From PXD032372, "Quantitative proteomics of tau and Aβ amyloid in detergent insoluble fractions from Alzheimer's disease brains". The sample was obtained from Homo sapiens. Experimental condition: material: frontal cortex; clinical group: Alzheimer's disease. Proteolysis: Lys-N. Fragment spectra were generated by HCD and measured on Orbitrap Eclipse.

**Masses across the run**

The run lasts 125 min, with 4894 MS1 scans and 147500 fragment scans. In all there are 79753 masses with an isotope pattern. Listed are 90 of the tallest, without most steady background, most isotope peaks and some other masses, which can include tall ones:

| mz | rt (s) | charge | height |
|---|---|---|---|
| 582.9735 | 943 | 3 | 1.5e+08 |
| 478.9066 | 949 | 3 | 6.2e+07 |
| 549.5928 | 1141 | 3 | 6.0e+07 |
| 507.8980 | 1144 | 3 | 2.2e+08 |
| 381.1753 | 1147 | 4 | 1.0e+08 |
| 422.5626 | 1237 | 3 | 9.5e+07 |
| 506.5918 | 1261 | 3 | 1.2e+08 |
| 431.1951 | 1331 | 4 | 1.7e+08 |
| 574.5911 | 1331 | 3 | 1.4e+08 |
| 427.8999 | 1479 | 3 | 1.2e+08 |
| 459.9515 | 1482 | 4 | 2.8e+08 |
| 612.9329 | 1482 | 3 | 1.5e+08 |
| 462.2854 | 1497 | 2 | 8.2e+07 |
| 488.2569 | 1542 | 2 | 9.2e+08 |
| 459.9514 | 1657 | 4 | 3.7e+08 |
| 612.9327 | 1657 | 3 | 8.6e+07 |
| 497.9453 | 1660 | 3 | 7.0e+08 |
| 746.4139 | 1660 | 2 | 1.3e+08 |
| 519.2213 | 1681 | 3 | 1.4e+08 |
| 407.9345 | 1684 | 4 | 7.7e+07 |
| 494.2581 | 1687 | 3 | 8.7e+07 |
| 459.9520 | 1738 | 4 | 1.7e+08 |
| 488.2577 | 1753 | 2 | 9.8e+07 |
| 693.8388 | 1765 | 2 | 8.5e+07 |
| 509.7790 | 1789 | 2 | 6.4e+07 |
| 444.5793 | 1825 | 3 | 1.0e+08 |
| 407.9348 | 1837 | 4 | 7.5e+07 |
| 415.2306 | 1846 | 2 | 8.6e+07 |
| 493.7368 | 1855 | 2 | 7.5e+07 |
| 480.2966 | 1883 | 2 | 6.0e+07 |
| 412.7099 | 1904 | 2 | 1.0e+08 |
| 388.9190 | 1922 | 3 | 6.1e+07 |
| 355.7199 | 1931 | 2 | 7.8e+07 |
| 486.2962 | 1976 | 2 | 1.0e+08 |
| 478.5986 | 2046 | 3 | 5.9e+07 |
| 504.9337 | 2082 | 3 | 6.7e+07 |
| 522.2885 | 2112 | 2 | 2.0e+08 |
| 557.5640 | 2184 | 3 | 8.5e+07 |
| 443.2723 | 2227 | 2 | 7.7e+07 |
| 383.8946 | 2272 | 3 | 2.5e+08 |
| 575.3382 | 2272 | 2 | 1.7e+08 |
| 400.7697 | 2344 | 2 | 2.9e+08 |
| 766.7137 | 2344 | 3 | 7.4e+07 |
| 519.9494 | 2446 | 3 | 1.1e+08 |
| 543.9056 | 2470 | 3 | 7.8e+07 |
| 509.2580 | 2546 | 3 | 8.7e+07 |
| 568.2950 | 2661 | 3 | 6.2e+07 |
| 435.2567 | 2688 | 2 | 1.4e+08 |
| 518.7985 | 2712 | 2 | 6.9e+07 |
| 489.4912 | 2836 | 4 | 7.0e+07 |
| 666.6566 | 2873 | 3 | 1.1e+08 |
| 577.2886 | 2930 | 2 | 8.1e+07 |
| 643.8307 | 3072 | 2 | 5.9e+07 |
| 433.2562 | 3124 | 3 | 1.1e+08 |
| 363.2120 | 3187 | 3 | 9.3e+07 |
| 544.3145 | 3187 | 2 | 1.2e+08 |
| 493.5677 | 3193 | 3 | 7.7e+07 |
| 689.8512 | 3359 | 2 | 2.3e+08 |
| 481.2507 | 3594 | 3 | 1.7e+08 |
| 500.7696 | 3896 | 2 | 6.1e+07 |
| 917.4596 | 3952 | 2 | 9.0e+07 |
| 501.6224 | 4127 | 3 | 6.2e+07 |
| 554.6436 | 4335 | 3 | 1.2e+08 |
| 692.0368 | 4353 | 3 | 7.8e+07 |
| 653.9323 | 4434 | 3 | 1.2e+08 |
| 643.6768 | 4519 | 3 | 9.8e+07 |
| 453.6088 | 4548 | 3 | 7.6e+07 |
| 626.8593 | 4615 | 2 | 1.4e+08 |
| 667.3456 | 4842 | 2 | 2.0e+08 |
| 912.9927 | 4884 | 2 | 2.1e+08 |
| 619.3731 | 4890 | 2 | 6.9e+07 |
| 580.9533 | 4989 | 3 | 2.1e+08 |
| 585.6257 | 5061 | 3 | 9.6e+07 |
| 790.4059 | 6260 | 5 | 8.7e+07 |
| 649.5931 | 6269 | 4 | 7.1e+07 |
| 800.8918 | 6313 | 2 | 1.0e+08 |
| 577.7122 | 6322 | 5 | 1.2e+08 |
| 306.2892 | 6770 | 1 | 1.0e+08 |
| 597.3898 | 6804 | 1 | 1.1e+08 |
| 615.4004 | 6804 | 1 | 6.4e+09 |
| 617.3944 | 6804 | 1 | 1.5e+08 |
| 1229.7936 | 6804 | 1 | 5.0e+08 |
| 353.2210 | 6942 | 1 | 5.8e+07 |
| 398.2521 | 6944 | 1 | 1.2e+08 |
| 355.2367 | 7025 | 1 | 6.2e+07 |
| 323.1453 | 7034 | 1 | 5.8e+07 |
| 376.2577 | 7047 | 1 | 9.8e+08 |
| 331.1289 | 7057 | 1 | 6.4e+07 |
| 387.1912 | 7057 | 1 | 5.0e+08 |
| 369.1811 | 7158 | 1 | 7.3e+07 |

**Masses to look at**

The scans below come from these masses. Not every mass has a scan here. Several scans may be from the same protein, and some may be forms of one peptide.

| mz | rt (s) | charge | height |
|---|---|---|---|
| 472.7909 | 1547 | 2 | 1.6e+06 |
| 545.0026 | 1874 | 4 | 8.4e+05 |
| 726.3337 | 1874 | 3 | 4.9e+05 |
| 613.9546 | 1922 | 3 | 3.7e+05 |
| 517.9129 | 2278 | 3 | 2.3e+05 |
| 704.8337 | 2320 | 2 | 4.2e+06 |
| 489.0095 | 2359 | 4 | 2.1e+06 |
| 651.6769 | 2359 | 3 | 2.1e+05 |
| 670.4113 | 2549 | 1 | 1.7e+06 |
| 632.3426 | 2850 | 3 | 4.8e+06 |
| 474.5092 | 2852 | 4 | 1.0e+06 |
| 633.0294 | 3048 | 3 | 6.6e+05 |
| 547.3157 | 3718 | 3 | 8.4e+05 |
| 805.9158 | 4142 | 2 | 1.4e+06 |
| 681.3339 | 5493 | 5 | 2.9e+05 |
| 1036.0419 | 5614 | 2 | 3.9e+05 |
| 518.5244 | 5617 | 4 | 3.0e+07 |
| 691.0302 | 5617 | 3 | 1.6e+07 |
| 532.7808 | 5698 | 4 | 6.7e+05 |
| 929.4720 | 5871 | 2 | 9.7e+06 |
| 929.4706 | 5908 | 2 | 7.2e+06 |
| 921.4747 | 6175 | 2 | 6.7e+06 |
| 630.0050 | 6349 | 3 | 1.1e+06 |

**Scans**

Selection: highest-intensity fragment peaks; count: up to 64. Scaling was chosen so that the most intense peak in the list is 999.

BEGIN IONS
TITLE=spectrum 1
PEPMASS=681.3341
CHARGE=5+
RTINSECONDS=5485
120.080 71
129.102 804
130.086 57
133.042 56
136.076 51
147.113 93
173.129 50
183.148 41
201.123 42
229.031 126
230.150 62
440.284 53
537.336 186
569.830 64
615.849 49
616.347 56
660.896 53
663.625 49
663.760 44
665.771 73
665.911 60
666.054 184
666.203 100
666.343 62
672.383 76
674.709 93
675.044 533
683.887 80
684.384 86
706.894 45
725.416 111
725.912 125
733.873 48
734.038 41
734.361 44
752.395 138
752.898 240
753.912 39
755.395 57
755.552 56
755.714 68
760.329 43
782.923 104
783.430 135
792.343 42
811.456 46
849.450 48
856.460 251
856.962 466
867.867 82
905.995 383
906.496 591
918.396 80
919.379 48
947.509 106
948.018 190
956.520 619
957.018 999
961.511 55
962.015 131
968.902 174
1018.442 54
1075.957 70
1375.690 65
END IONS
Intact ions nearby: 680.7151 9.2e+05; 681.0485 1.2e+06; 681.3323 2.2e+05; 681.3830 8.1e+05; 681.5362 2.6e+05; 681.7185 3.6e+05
Fragment annotation: nothing assigned
Shortlist: none found

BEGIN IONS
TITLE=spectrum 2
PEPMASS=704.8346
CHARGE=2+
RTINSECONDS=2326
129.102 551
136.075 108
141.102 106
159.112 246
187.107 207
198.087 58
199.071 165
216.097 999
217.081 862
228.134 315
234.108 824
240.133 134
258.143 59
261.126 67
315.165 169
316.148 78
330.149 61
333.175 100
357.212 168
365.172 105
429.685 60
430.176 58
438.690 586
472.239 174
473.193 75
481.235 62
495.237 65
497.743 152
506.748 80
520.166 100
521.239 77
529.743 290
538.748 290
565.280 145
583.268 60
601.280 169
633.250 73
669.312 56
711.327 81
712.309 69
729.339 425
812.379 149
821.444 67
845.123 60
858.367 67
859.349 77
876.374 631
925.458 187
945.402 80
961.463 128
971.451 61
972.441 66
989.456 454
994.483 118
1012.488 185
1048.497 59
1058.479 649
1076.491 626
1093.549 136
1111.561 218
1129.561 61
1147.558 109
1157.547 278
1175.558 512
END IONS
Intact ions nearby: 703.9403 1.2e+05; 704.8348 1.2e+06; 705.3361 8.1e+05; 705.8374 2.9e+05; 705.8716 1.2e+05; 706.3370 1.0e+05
Fragment annotation: 234.11 = y2 +QS; 333.18 = y3 +V; 258.14 = b2 +KE; 357.21 = b3 +V; 472.24 = b4 +D; 601.28 = b5 +E; 729.34 = b6 +Q; 365.17 = b6 2+; 876.37 = b7 +M[Oxidation]; 438.69 = b7 2+; 989.46 = b8 +L; 495.24 = b8 2+; 1076.49 = b9 +S; 538.75 = b9 2+; 1175.56 = b10 +V; 216.10 = y2-H2O; 217.08 = y2-NH3; 315.17 = y3-H2O; 316.15 = y3-NH3; 240.13 = b2-H2O; 583.27 = b5-H2O; 711.33 = b6-H2O; 712.31 = b6-NH3; 812.38 = b7-CH4SO; 858.37 = b7-H2O; 859.35 = b7-NH3; 429.69 = b7-H2O 2+; 430.18 = b7-NH3 2+; 925.46 = b8-CH4SO; 971.45 = b8-H2O; 1012.49 = b9-CH4SO; 1058.48 = b9-H2O; 529.74 = b9-H2O 2+; 1111.56 = b10-CH4SO; 1157.55 = b10-H2O; 961.46 = a8; 1048.50 = a9; 1147.56 = a10; 159.11 = int(SV-CO); 187.11 = int(SV); 228.13 = int(VQ); 261.13 = int(M[Oxidation]L); 520.17 = int(DEQM[Oxidation])
Shortlist:
- KEVDEQM[Oxidation]LSVQS (prob. 0.99)
Source protein: Tubulin beta-4A chain (TUBB4A, P04350)

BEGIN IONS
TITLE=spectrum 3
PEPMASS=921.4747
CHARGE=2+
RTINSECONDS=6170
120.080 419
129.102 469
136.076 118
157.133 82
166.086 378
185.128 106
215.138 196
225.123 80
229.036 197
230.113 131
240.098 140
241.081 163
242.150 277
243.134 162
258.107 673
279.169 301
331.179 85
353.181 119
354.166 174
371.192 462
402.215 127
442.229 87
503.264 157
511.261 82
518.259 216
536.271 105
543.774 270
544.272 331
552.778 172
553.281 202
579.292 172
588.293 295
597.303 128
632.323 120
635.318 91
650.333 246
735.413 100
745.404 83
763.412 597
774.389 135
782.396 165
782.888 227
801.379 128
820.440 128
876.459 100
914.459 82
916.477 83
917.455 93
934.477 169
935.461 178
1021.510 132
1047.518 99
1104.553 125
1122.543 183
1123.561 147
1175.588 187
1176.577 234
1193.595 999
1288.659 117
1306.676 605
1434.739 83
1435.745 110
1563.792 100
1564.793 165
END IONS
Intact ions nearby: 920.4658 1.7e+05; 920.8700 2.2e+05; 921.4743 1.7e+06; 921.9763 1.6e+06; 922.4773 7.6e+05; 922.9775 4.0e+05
Fragment annotation: 166.09 = y1 +F; 279.17 = y2 +L; 536.27 = y4 +QE; 331.18 = b3 +KMA; 402.22 = b4 +A; 503.26 = b5 +T; 650.33 = b6 +F; 763.41 = b7 +I; 820.44 = b8 +G; 934.48 = b9 +N; 1021.51 = b10 +S; 511.26 = b10 2+; 1122.54 = b11 +T; 1193.60 = b12 +A; 597.30 = b12 2+; 1306.68 = b13 +I; 1434.74 = b14 +Q; 1563.79 = b15 +E; 782.40 = b15 2+; 518.26 = y4-H2O; 1564.79 = y15-H2O; 632.32 = b6-H2O; 745.40 = b7-H2O; 916.48 = b9-H2O; 917.46 = b9-NH3; 1104.55 = b11-H2O; 552.78 = b11-H2O 2+; 1175.59 = b12-H2O; 1176.58 = b12-NH3; 588.29 = b12-H2O 2+; 1288.66 = b13-H2O; 157.13 = int(AI-CO); 185.13 = int(AI); 215.14 = int(EL-CO); 225.12 = int(EL-H2O); 230.11 = int(QE-CO); 240.10 = int(QE-H2O); 242.15 = int(IQ); 243.13 = int(EL); 258.11 = int(QE); 353.18 = int(IQE-H2O); 371.19 = int(IQE); 442.23 = int(AIQE); 120.08 = imm(F); 553.28 = b11-H2O 2+ iso1; 1435.75 = b14 iso1
Shortlist:
- KMAATFIGNSTAIQELF (prob. 0.99)
Source protein: Tubulin beta-4A chain (TUBB4A, P04350)

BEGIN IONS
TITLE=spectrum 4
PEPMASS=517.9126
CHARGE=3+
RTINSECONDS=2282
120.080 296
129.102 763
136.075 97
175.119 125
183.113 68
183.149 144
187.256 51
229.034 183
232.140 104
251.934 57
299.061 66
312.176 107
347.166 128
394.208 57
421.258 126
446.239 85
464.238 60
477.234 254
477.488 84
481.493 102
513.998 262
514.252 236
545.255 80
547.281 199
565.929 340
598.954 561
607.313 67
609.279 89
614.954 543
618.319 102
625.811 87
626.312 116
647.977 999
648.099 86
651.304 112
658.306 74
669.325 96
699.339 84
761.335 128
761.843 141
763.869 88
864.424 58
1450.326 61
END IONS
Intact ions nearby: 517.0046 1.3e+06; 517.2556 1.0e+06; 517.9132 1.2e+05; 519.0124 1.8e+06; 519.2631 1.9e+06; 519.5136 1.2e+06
Fragment annotation: 175.12 = y1 +R; 232.14 = y2 +G; 347.17 = y3 +D; 446.24 = y4 +V; 547.28 = y5 +T; 618.32 = b6; 658.31 = y6-H2O; 120.08 = imm(F)
Shortlist:
- KVGEGFEEETVDGR (prob. 0.90)
Source protein: Cellular retinoic acid-binding protein 1 (CRABP1, P29762)

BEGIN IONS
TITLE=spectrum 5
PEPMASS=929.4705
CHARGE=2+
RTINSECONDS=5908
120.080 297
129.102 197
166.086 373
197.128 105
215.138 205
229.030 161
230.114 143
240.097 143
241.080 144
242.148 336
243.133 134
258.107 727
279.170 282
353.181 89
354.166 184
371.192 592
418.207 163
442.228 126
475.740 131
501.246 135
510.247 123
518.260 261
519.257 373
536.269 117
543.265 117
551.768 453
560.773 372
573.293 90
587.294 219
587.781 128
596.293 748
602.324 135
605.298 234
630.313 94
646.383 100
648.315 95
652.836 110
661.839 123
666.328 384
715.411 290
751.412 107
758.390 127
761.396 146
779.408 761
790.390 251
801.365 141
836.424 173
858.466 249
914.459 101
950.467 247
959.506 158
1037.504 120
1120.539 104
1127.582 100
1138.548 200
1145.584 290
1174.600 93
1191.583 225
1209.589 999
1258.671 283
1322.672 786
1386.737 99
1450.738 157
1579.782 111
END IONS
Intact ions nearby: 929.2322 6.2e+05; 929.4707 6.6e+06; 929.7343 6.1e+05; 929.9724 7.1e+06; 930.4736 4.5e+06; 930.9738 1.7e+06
Fragment annotation: 166.09 = y1 +F; 279.17 = y2 +L; 536.27 = y4 +QE; 418.21 = b4; 519.26 = b5 +T; 666.33 = b6 +F; 779.41 = b7 +I; 836.42 = b8 +G; 950.47 = b9 +N; 475.74 = b9 2+; 1037.50 = b10 +S; 1138.55 = b11 +T; 1209.59 = b12 +A; 605.30 = b12 2+; 1322.67 = b13 +I; 661.84 = b13 2+; 1450.74 = b14 +Q; 1579.78 = b15 +E; 790.39 = b15 2+; 518.26 = y4-H2O; 1174.60 = y11-H2O; 501.25 = b5-H2O; 648.32 = b6-H2O; 761.40 = b7-H2O; 510.25 = b10-H2O 2+; 1120.54 = b11-H2O; 560.77 = b11-H2O 2+; 1191.58 = b12-H2O; 596.29 = b12-H2O 2+; 652.84 = b13-H2O 2+; 751.41 = a7; 215.14 = int(EL-CO); 230.11 = int(QE-CO); 240.10 = int(QE-H2O); 242.15 = int(IQ); 243.13 = int(EL); 258.11 = int(QE); 353.18 = int(IQE-H2O); 371.19 = int(IQE); 442.23 = int(AIQE); 120.08 = imm(F)
Shortlist:
- KMSATFIGNSTAIQELF (prob. 0.50)
- KM[Oxidation]AATFIGNSTAIQELF (prob. 0.20)
- KMASTFIGNSTAIQELF (prob. 0.20)
Source protein: Tubulin beta-4B chain (TUBB4B, P68371) (or a close relative), if the peptide is right

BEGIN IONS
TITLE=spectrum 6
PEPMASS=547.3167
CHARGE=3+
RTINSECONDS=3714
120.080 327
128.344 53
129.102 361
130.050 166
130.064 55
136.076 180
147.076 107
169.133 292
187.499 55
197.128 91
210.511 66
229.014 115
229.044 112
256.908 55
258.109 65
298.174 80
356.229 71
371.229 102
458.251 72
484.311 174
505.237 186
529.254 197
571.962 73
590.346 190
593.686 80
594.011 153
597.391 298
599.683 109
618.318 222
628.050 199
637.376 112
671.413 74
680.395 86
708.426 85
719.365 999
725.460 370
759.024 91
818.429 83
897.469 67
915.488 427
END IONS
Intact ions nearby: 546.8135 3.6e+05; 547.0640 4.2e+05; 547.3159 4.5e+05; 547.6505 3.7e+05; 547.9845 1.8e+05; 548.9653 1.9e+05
Fragment annotation: 505.24 = y4; 618.32 = y5 +I; 719.37 = y6 +T; 818.43 = y7 +V; 915.49 = y8 +P; 458.25 = y8 2+; 371.23 = b3 +KEL; 484.31 = b4 +L; 597.39 = b5 +L; 725.46 = b6 +Q; 130.05 = y1-H2O; 897.47 = y8-H2O; 708.43 = b6-NH3; 169.13 = int(PV-CO); 197.13 = int(PV); 298.17 = int(PVT)
Shortlist:
- KELLLQPVTISRNE (prob. 0.99)
Source protein: Actin-related protein 2/3 complex subunit 4 (ARPC4, P59998)

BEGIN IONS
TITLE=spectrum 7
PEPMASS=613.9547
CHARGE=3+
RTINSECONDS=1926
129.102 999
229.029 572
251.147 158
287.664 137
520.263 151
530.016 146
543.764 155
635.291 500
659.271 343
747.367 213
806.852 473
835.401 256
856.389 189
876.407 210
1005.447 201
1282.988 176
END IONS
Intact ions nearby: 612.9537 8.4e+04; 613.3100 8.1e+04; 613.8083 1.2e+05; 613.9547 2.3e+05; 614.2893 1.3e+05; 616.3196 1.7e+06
Against scan 4, the neutral mass is about 288.13 Da heavier. Shifted by that mass: scan 4's y2 to 520.26 (y4 here), y3 to 635.29 (y5 here), y5 to 835.40 (y7 here).
Fragment annotation: 520.26 = y4; 635.29 = y5 +D; 835.40 = y7 +TV; 806.85 = y14 2+; 856.39 = y15 2+ +V; 747.37 = b7; 876.41 = b8 +E; 1005.45 = b9 +E
Shortlist:
- KVGEGFEEETVDGRKC[Carbamidomethyl] (prob. 0.90)
Source protein: Cellular retinoic acid-binding protein 1 (CRABP1, P29762)

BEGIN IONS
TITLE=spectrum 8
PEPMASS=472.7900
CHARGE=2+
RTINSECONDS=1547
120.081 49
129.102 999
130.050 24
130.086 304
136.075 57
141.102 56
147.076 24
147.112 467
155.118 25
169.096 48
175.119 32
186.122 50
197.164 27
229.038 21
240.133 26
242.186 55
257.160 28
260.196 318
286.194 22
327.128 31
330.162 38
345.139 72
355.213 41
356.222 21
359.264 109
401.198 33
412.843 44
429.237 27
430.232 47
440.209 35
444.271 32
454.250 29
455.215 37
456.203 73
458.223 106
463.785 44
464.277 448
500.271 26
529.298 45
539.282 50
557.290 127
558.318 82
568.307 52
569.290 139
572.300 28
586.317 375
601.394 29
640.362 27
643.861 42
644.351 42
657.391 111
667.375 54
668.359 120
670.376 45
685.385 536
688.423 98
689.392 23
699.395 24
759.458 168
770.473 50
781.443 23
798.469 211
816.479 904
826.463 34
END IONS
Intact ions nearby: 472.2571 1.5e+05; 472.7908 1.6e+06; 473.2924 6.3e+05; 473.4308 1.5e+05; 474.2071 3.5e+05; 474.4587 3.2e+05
Fragment annotation: 147.11 = y1 +K; 260.20 = y2 +L; 359.26 = y3 +V; 601.39 = y5 +EI; 688.42 = y6 +S; 759.46 = y7 +A; 816.48 = y8 +G; 186.12 = b2 +KG; 257.16 = b3 +A; 586.32 = b6 +SEI; 685.39 = b7 +V; 798.47 = b8 +L; 129.10 = y1-H2O; 130.09 = y1-NH3; 242.19 = y2-H2O; 169.10 = b2-NH3; 240.13 = b3-NH3; 456.20 = b5-NH3; 568.31 = b6-H2O; 569.29 = b6-NH3; 667.38 = b7-H2O; 668.36 = b7-NH3; 781.44 = b8-NH3; 657.39 = a7; 770.47 = a8; 463.79 = p-H2O 2+; 464.28 = p-NH3 2+; 330.16 = int(SEI); 345.14 = int(GASE)
Shortlist:
- KGASEIVLK (prob. 0.99)
Source protein: Plasma membrane calcium-transporting ATPase 2 (ATP2B2, Q01814)

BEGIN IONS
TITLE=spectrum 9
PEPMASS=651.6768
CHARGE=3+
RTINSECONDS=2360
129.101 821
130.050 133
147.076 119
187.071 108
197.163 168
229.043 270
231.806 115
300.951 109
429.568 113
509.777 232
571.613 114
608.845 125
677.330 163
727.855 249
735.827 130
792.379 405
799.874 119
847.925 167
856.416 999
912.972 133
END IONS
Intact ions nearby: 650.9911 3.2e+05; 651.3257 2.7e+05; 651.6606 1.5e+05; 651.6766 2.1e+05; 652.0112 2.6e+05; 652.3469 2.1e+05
Fragment annotation: 509.78 = y8 2+; 677.33 = y11 2+ +YGD; 727.86 = y12 2+ +T; 792.38 = y13 2+ +E; 856.42 = y14 2+ +K; 912.97 = y15 2+ +I; 847.93 = y14-NH3 2+
Shortlist:
- KIKETYGDTEAIC[Carbamidomethyl]RRL (prob. 0.90)
Source protein: Plasma membrane calcium-transporting ATPase 2 (ATP2B2, Q01814)

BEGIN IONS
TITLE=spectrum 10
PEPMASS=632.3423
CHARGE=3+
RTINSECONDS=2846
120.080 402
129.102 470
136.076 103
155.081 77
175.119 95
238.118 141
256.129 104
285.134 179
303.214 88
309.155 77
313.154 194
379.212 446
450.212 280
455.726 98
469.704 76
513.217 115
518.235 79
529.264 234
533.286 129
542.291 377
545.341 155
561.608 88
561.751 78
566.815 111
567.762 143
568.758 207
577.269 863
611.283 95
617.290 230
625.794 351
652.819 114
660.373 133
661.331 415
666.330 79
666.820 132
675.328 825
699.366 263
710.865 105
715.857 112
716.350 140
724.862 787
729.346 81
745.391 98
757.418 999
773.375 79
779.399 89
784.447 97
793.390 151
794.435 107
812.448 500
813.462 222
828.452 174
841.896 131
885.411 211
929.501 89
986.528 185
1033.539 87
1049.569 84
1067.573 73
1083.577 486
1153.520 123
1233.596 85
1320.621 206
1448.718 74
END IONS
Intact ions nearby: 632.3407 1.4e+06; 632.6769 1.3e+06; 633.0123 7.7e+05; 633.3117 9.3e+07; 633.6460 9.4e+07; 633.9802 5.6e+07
Fragment annotation: 175.12 = y1 +R; 303.21 = y2 +K; 545.34 = y4 +LE; 660.37 = y5 +D; 757.42 = y6 +P; 379.21 = y6 2+; 828.45 = y7 +A; 929.50 = y8 +T; 986.53 = y9 +G; 1083.58 = y10 +P; 542.29 = y10 2+; 699.37 = b7; 812.45 = b8 +L; 1067.57 = b11 +PGT; 533.29 = y10-H2O 2+; 794.44 = b8-H2O; 1049.57 = b11-H2O; 238.12 = int(PGT-H2O); 256.13 = int(PGT)
Shortlist:
- KTSPVEGLPGTAPDLEKR (prob. 0.99)
Source protein: Plasma membrane calcium-transporting ATPase 2 (ATP2B2, Q01814)

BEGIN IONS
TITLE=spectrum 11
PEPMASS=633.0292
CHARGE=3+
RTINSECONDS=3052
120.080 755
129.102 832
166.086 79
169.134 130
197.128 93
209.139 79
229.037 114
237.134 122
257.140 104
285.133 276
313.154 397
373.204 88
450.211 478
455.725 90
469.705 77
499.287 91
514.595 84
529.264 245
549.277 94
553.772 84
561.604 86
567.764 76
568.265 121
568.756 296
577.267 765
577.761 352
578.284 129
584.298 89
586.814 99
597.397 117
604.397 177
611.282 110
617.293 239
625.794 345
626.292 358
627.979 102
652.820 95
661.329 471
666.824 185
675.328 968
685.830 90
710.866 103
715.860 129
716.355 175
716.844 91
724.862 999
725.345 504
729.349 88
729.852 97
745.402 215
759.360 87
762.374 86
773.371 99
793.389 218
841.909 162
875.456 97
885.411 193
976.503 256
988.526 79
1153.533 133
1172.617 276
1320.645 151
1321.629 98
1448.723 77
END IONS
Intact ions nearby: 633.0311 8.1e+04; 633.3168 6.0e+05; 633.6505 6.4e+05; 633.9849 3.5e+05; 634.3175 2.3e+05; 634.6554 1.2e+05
Relative to scan 6, this peptide measures about 257.14 Da heavier. Recurring here: that scan's b5. Moved by the same mass, divided by the ion's charge: that scan's y4 to 762.37 (y6 here), y5 to 875.46 (y7 here), y6 to 976.50 (y8 here), y8 to 1172.62 (y10 here), y8 2+ to 586.81 (y10 2+ here).
Fragment annotation: 762.37 = y6; 875.46 = y7 +I; 976.50 = y8 +T; 1172.62 = y10 +PV; 586.81 = y10 2+; 597.40 = b5
Shortlist:
- KELLLQPVTISRNEKE (prob. 0.90)
Source protein: Actin-related protein 2/3 complex subunit 4 (ARPC4, P59998)

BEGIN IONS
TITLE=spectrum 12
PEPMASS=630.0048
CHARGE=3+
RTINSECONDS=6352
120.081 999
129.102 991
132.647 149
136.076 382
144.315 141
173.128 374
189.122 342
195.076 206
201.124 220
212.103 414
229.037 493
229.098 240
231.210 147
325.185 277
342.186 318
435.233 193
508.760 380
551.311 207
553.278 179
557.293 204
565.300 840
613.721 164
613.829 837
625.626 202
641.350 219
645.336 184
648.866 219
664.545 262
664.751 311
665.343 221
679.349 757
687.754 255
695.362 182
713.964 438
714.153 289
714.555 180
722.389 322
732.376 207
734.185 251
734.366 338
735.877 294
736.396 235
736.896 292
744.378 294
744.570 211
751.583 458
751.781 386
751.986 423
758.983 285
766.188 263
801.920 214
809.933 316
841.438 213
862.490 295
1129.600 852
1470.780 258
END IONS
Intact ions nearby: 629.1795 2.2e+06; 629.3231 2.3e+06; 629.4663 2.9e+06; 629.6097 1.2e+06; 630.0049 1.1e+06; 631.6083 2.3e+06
Fragment annotation: 189.12 = y2 +VA; 435.23 = b7 2+; 508.76 = b8 2+ +F; 1129.60 = b9 +L; 565.30 = b9 2+; 613.83 = b10 2+ +P; 679.35 = b11 2+ +M; 1470.78 = b12 +L; 841.44 = b14-H2O 2+; 342.19 = int(LPM); 120.08 = imm(F)
Shortlist:
- KVLDFEHFLPMLQTVA (prob. 0.90)
Source protein: Myosin light polypeptide 6 (MYL6, P60660)

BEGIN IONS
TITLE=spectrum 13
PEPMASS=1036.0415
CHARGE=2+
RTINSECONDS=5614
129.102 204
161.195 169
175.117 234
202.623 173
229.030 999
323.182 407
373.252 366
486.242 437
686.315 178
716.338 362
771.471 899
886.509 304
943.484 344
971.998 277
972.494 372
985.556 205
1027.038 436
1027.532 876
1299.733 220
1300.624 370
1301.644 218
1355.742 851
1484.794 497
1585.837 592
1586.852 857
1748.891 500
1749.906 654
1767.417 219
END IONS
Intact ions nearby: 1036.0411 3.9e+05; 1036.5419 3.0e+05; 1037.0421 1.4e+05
Fragment annotation: 175.12 = y1 +R; 373.25 = y3 +VV; 771.47 = y7; 886.51 = y8 +D; 985.56 = y9 +V; 1355.74 = y13; 1484.79 = y14 +E; 1585.84 = y15 +T; 1748.89 = y16 +Y; 943.48 = y17 2+ +H; 972.00 = y18 2+ +G; 323.18 = b3 +KGH; 486.24 = b4 +Y; 716.34 = b6 +TE; 1300.62 = b12; 1027.04 = p-H2O 2+; 1027.53 = p-NH3 2+; 972.49 = y18 2+ iso1; 1586.85 = y15 iso1; 1749.91 = y16 iso1
Shortlist:
- KGHYTEGAELVDAVLDVVR (prob. 0.99)
Source protein: Tubulin beta-4A chain (TUBB4A, P04350) (or a close relative)

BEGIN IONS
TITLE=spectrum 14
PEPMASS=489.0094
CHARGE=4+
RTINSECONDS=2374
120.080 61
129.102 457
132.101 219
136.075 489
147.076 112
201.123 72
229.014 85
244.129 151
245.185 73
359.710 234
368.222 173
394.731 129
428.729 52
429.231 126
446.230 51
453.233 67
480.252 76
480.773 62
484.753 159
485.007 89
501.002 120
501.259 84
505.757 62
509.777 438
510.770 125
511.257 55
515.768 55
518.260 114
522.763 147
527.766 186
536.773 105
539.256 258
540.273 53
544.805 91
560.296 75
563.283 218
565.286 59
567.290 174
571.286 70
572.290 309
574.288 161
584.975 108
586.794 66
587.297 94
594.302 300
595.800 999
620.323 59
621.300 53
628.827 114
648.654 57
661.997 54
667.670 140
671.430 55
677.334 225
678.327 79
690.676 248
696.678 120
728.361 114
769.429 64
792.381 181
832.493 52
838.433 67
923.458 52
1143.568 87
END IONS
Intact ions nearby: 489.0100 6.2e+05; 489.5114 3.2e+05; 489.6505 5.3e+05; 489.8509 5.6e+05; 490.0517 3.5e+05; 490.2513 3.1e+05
Same neutral mass as scan 9, at another charge and at about the same time. The peaks in common include scan 9's y8 2+, y11 2+ and y13 2+.
Fragment annotation: 132.10 = y1 +L; 394.73 = y6 2+; 509.78 = y8 2+ +TE; 567.29 = y9 2+ +D; 595.80 = y10 2+ +G; 677.33 = y11 2+ +Y; 792.38 = y13 2+ +ET; 571.29 = y14 3+ +K; 501.26 = y8-NH3 2+; 586.79 = y10-H2O 2+; 574.29 = b10-H2O 2+; 484.75 = p-NH3 4+; 136.08 = imm(Y); 485.01 = p-NH3 4+ iso1; 587.30 = y10-H2O 2+ iso1
Shortlist:
- KIKETYGDTEAIC[Carbamidomethyl]RRL (prob. 0.99)
Source protein: Plasma membrane calcium-transporting ATPase 2 (ATP2B2, Q01814)

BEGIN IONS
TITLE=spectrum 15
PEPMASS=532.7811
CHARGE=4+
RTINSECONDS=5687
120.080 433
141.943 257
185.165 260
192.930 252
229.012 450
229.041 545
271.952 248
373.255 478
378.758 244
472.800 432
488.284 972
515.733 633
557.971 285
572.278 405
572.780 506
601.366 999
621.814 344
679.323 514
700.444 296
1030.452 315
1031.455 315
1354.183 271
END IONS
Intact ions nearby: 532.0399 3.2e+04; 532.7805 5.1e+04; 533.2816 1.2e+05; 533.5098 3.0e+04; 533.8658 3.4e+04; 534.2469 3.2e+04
Fragment annotation: 373.26 = y3 +VVR; 488.28 = y4 +D; 601.37 = y5 +L; 700.44 = y6 +V; 1030.45 = b9; 515.73 = b9 2+; 572.28 = b10 2+ +L; 621.81 = b11 2+ +V; 679.32 = b12 2+ +D; 572.78 = b10 2+ iso1; 1031.46 = b9 iso1
Shortlist:
- KGH[Carbamidomethyl]YTEGAELVDAVLDVVR (prob. 0.15)
- K[Carbamidomethyl]GHYTEGAELVDAVLDVVR (prob. 0.05)
- KGHYTEGAE[Carbamidomethyl]LVDAVLDVVR (prob. 0.05)
- KGHYTE[Carbamidomethyl]GAELVDAVLDVVR (prob. 0.05)
Source protein: Tubulin beta-4A chain (TUBB4A, P04350) (or a close relative), if the peptide is right

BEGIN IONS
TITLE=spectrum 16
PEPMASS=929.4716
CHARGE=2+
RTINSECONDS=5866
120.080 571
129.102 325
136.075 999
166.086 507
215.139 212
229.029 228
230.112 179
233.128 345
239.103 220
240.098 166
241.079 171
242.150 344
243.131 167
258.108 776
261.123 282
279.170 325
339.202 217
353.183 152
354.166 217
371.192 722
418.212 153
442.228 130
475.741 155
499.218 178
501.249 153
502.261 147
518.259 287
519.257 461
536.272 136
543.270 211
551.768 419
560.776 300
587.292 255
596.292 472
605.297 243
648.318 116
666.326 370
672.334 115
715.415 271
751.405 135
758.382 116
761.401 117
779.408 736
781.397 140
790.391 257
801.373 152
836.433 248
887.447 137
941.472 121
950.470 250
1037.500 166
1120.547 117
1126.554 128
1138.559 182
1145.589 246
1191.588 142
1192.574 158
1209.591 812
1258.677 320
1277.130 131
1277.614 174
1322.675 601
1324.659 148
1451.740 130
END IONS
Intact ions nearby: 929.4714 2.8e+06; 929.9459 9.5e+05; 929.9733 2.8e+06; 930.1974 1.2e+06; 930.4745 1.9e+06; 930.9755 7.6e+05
Fragment annotation: 166.09 = y1 +F; 279.17 = y2 +L; 536.27 = y4 +QE; 418.21 = b4; 519.26 = b5 +T; 666.33 = b6 +F; 779.41 = b7 +I; 836.43 = b8 +G; 950.47 = b9 +N; 475.74 = b9 2+; 1037.50 = b10 +S; 1138.56 = b11 +T; 1209.59 = b12 +A; 605.30 = b12 2+; 1322.68 = b13 +I; 790.39 = b15 2+ +QE; 518.26 = y4-H2O; 501.25 = b5-H2O; 648.32 = b6-H2O; 761.40 = b7-H2O; 1120.55 = b11-H2O; 560.78 = b11-H2O 2+; 1191.59 = b12-H2O; 1192.57 = b12-NH3; 596.29 = b12-H2O 2+; 781.40 = b15-H2O 2+; 215.14 = int(EL-CO); 230.11 = int(QE-CO); 240.10 = int(QE-H2O); 242.15 = int(IQ); 243.13 = int(EL); 258.11 = int(QE); 353.18 = int(IQE-H2O); 371.19 = int(IQE); 442.23 = int(AIQE); 120.08 = imm(F)
Shortlist:
- KMSATFIGNSTAIQELF (prob. 0.50)
- KM[Oxidation]AATFIGNSTAIQELF (prob. 0.25)
- KMASTFIGNSTAIQELF (prob. 0.20)
Source protein: Tubulin beta-4B chain (TUBB4B, P68371) (or a close relative), if the peptide is right

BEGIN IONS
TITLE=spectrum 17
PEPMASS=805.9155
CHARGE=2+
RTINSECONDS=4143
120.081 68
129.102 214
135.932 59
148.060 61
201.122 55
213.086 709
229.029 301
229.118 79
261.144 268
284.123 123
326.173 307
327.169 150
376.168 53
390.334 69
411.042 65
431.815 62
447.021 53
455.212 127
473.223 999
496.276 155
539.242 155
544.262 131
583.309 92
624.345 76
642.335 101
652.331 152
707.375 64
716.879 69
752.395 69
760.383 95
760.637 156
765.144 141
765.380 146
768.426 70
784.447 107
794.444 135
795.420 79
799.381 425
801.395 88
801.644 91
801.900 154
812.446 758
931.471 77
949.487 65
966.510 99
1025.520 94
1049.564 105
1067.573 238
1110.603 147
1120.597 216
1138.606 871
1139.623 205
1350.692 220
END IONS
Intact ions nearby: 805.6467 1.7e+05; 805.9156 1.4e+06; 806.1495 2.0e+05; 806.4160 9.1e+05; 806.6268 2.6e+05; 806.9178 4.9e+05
Relative to scan 10, the neutral mass is about 284.19 Da lighter. Recurring here: scan 10's b8 and b11. Moved by the same mass: scan 10's y6 to 473.22 (y4 here), y7 to 544.26 (y5 here), y10 to 799.38 (y8 here).
Fragment annotation: 148.06 = y1 +E; 261.14 = y2 +L; 376.17 = y3 +D; 473.22 = y4 +P; 544.26 = y5 +A; 799.38 = y8 +PGT; 642.34 = b6; 812.45 = b8 +GL; 966.51 = b10 +PG; 1067.57 = b11 +T; 1138.61 = b12 +A; 1350.69 = b14 +PD; 455.21 = y4-H2O; 496.28 = b5-NH3; 624.35 = b6-H2O; 794.44 = b8-H2O; 795.42 = b8-NH3; 949.49 = b10-NH3; 1049.56 = b11-H2O; 1120.60 = b12-H2O; 201.12 = int(VE-CO); 213.09 = int(PD); 229.12 = int(VE); 284.12 = int(APD); 326.17 = int(PVE); 539.24 = int(PGTAPD)
Shortlist:
- KTSPVEGLPGTAPDLE (prob. 0.99)
Source protein: Plasma membrane calcium-transporting ATPase 2 (ATP2B2, Q01814)

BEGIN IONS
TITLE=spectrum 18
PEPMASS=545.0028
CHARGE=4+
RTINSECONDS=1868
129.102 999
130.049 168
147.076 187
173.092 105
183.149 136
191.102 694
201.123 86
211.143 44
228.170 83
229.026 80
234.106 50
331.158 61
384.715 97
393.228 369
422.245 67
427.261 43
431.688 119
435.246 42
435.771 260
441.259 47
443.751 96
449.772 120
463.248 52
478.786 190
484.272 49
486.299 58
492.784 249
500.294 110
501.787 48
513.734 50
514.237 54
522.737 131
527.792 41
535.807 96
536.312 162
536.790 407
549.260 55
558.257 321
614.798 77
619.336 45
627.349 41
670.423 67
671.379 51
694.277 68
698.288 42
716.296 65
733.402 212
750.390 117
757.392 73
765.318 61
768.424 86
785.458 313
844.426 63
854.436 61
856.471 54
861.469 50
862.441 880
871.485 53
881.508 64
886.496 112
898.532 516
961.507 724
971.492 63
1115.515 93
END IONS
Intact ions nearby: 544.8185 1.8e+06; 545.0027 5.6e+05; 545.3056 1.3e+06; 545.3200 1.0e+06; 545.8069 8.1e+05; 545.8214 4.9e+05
Fragment annotation: 147.08 = y1 +Q; 234.11 = y2 +S; 694.28 = y6; 765.32 = y7 +A; 431.69 = y8 2+ +P; 331.16 = b3 +KSD; 522.74 = b10 2+; 1115.52 = b11 +A; 558.26 = b11 2+; 614.80 = b12 2+ +L; 130.05 = y1-NH3; 513.73 = b10-H2O 2+; 549.26 = b11-H2O 2+; 514.24 = b10-H2O 2+ iso1
Shortlist:
- KSDPYHATSGALSPAKDC[Carbamidomethyl]GSQ (prob. 0.90)
Source protein: Gap junction alpha-1 protein (GJA1, P17302)

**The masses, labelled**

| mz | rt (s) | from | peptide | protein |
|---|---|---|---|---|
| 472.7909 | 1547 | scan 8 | KGASEIVLK | ATP2B2 |
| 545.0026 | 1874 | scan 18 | KSDPYHATSGALSPAKDC[Carbamidomethyl]GSQ | GJA1 |
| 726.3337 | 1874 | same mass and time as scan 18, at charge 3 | KSDPYHATSGALSPAKDC[Carbamidomethyl]GSQ | GJA1 |
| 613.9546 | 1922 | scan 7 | KVGEGFEEETVDGRKC[Carbamidomethyl] | CRABP1 |
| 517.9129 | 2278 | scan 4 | KVGEGFEEETVDGR | CRABP1 |
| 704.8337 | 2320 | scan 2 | KEVDEQM[Oxidation]LSVQS | TUBB4A |
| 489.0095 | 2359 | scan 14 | KIKETYGDTEAIC[Carbamidomethyl]RRL | ATP2B2 |
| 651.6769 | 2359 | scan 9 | KIKETYGDTEAIC[Carbamidomethyl]RRL | ATP2B2 |
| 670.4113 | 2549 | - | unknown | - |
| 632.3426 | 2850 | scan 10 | KTSPVEGLPGTAPDLEKR | ATP2B2 |
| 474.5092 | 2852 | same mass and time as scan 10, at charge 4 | KTSPVEGLPGTAPDLEKR | ATP2B2 |
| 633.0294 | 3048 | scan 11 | KELLLQPVTISRNEKE | ARPC4 |
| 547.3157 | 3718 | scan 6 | KELLLQPVTISRNE | ARPC4 |
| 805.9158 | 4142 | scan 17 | KTSPVEGLPGTAPDLE | ATP2B2 |
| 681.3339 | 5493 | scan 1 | unknown | - |
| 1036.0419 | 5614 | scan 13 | KGHYTEGAELVDAVLDVVR | TUBB4A (or a close relative) |
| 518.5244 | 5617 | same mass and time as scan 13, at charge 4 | KGHYTEGAELVDAVLDVVR | TUBB4A (or a close relative) |
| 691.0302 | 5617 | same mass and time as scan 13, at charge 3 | KGHYTEGAELVDAVLDVVR | TUBB4A (or a close relative) |
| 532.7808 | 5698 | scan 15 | KGH[Carbamidomethyl]YTEGAELVDAVLDVVR (only a guess) | TUBB4A (or a close relative), if the peptide is right |
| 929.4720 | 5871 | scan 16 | KMSATFIGNSTAIQELF (only a guess) | TUBB4B (or a close relative), if the peptide is right |
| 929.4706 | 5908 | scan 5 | KMSATFIGNSTAIQELF (only a guess) | TUBB4B (or a close relative), if the peptide is right |
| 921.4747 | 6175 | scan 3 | KMAATFIGNSTAIQELF | TUBB4A |
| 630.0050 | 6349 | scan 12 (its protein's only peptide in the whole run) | KVLDFEHFLPMLQTVA | MYL6 (rests on one peptide) |

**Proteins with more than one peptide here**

- Scans 2, 3 and 13: 3 peptides of Tubulin beta-4A chain (TUBB4A, P04350). These scans cover residues 103-121, 324-335 and 362-378 of its 444 residues. 1 of the peptides could also come from a close relative. Scan 15 may belong here too.
- Scans 4 and 7: 2 peptides of Cellular retinoic acid-binding protein 1 (CRABP1, P29762). These scans cover residues 67-82 of its 137 residues.
- Scans 6 and 11: 2 peptides of Actin-related protein 2/3 complex subunit 4 (ARPC4, P59998). These scans cover residues 44-59 of its 168 residues.
- Scans 8, 9, 10, 14 and 17: 4 peptides of Plasma membrane calcium-transporting ATPase 2 (ATP2B2, Q01814). These scans cover residues 45-78 and 625-633 of its 1243 residues.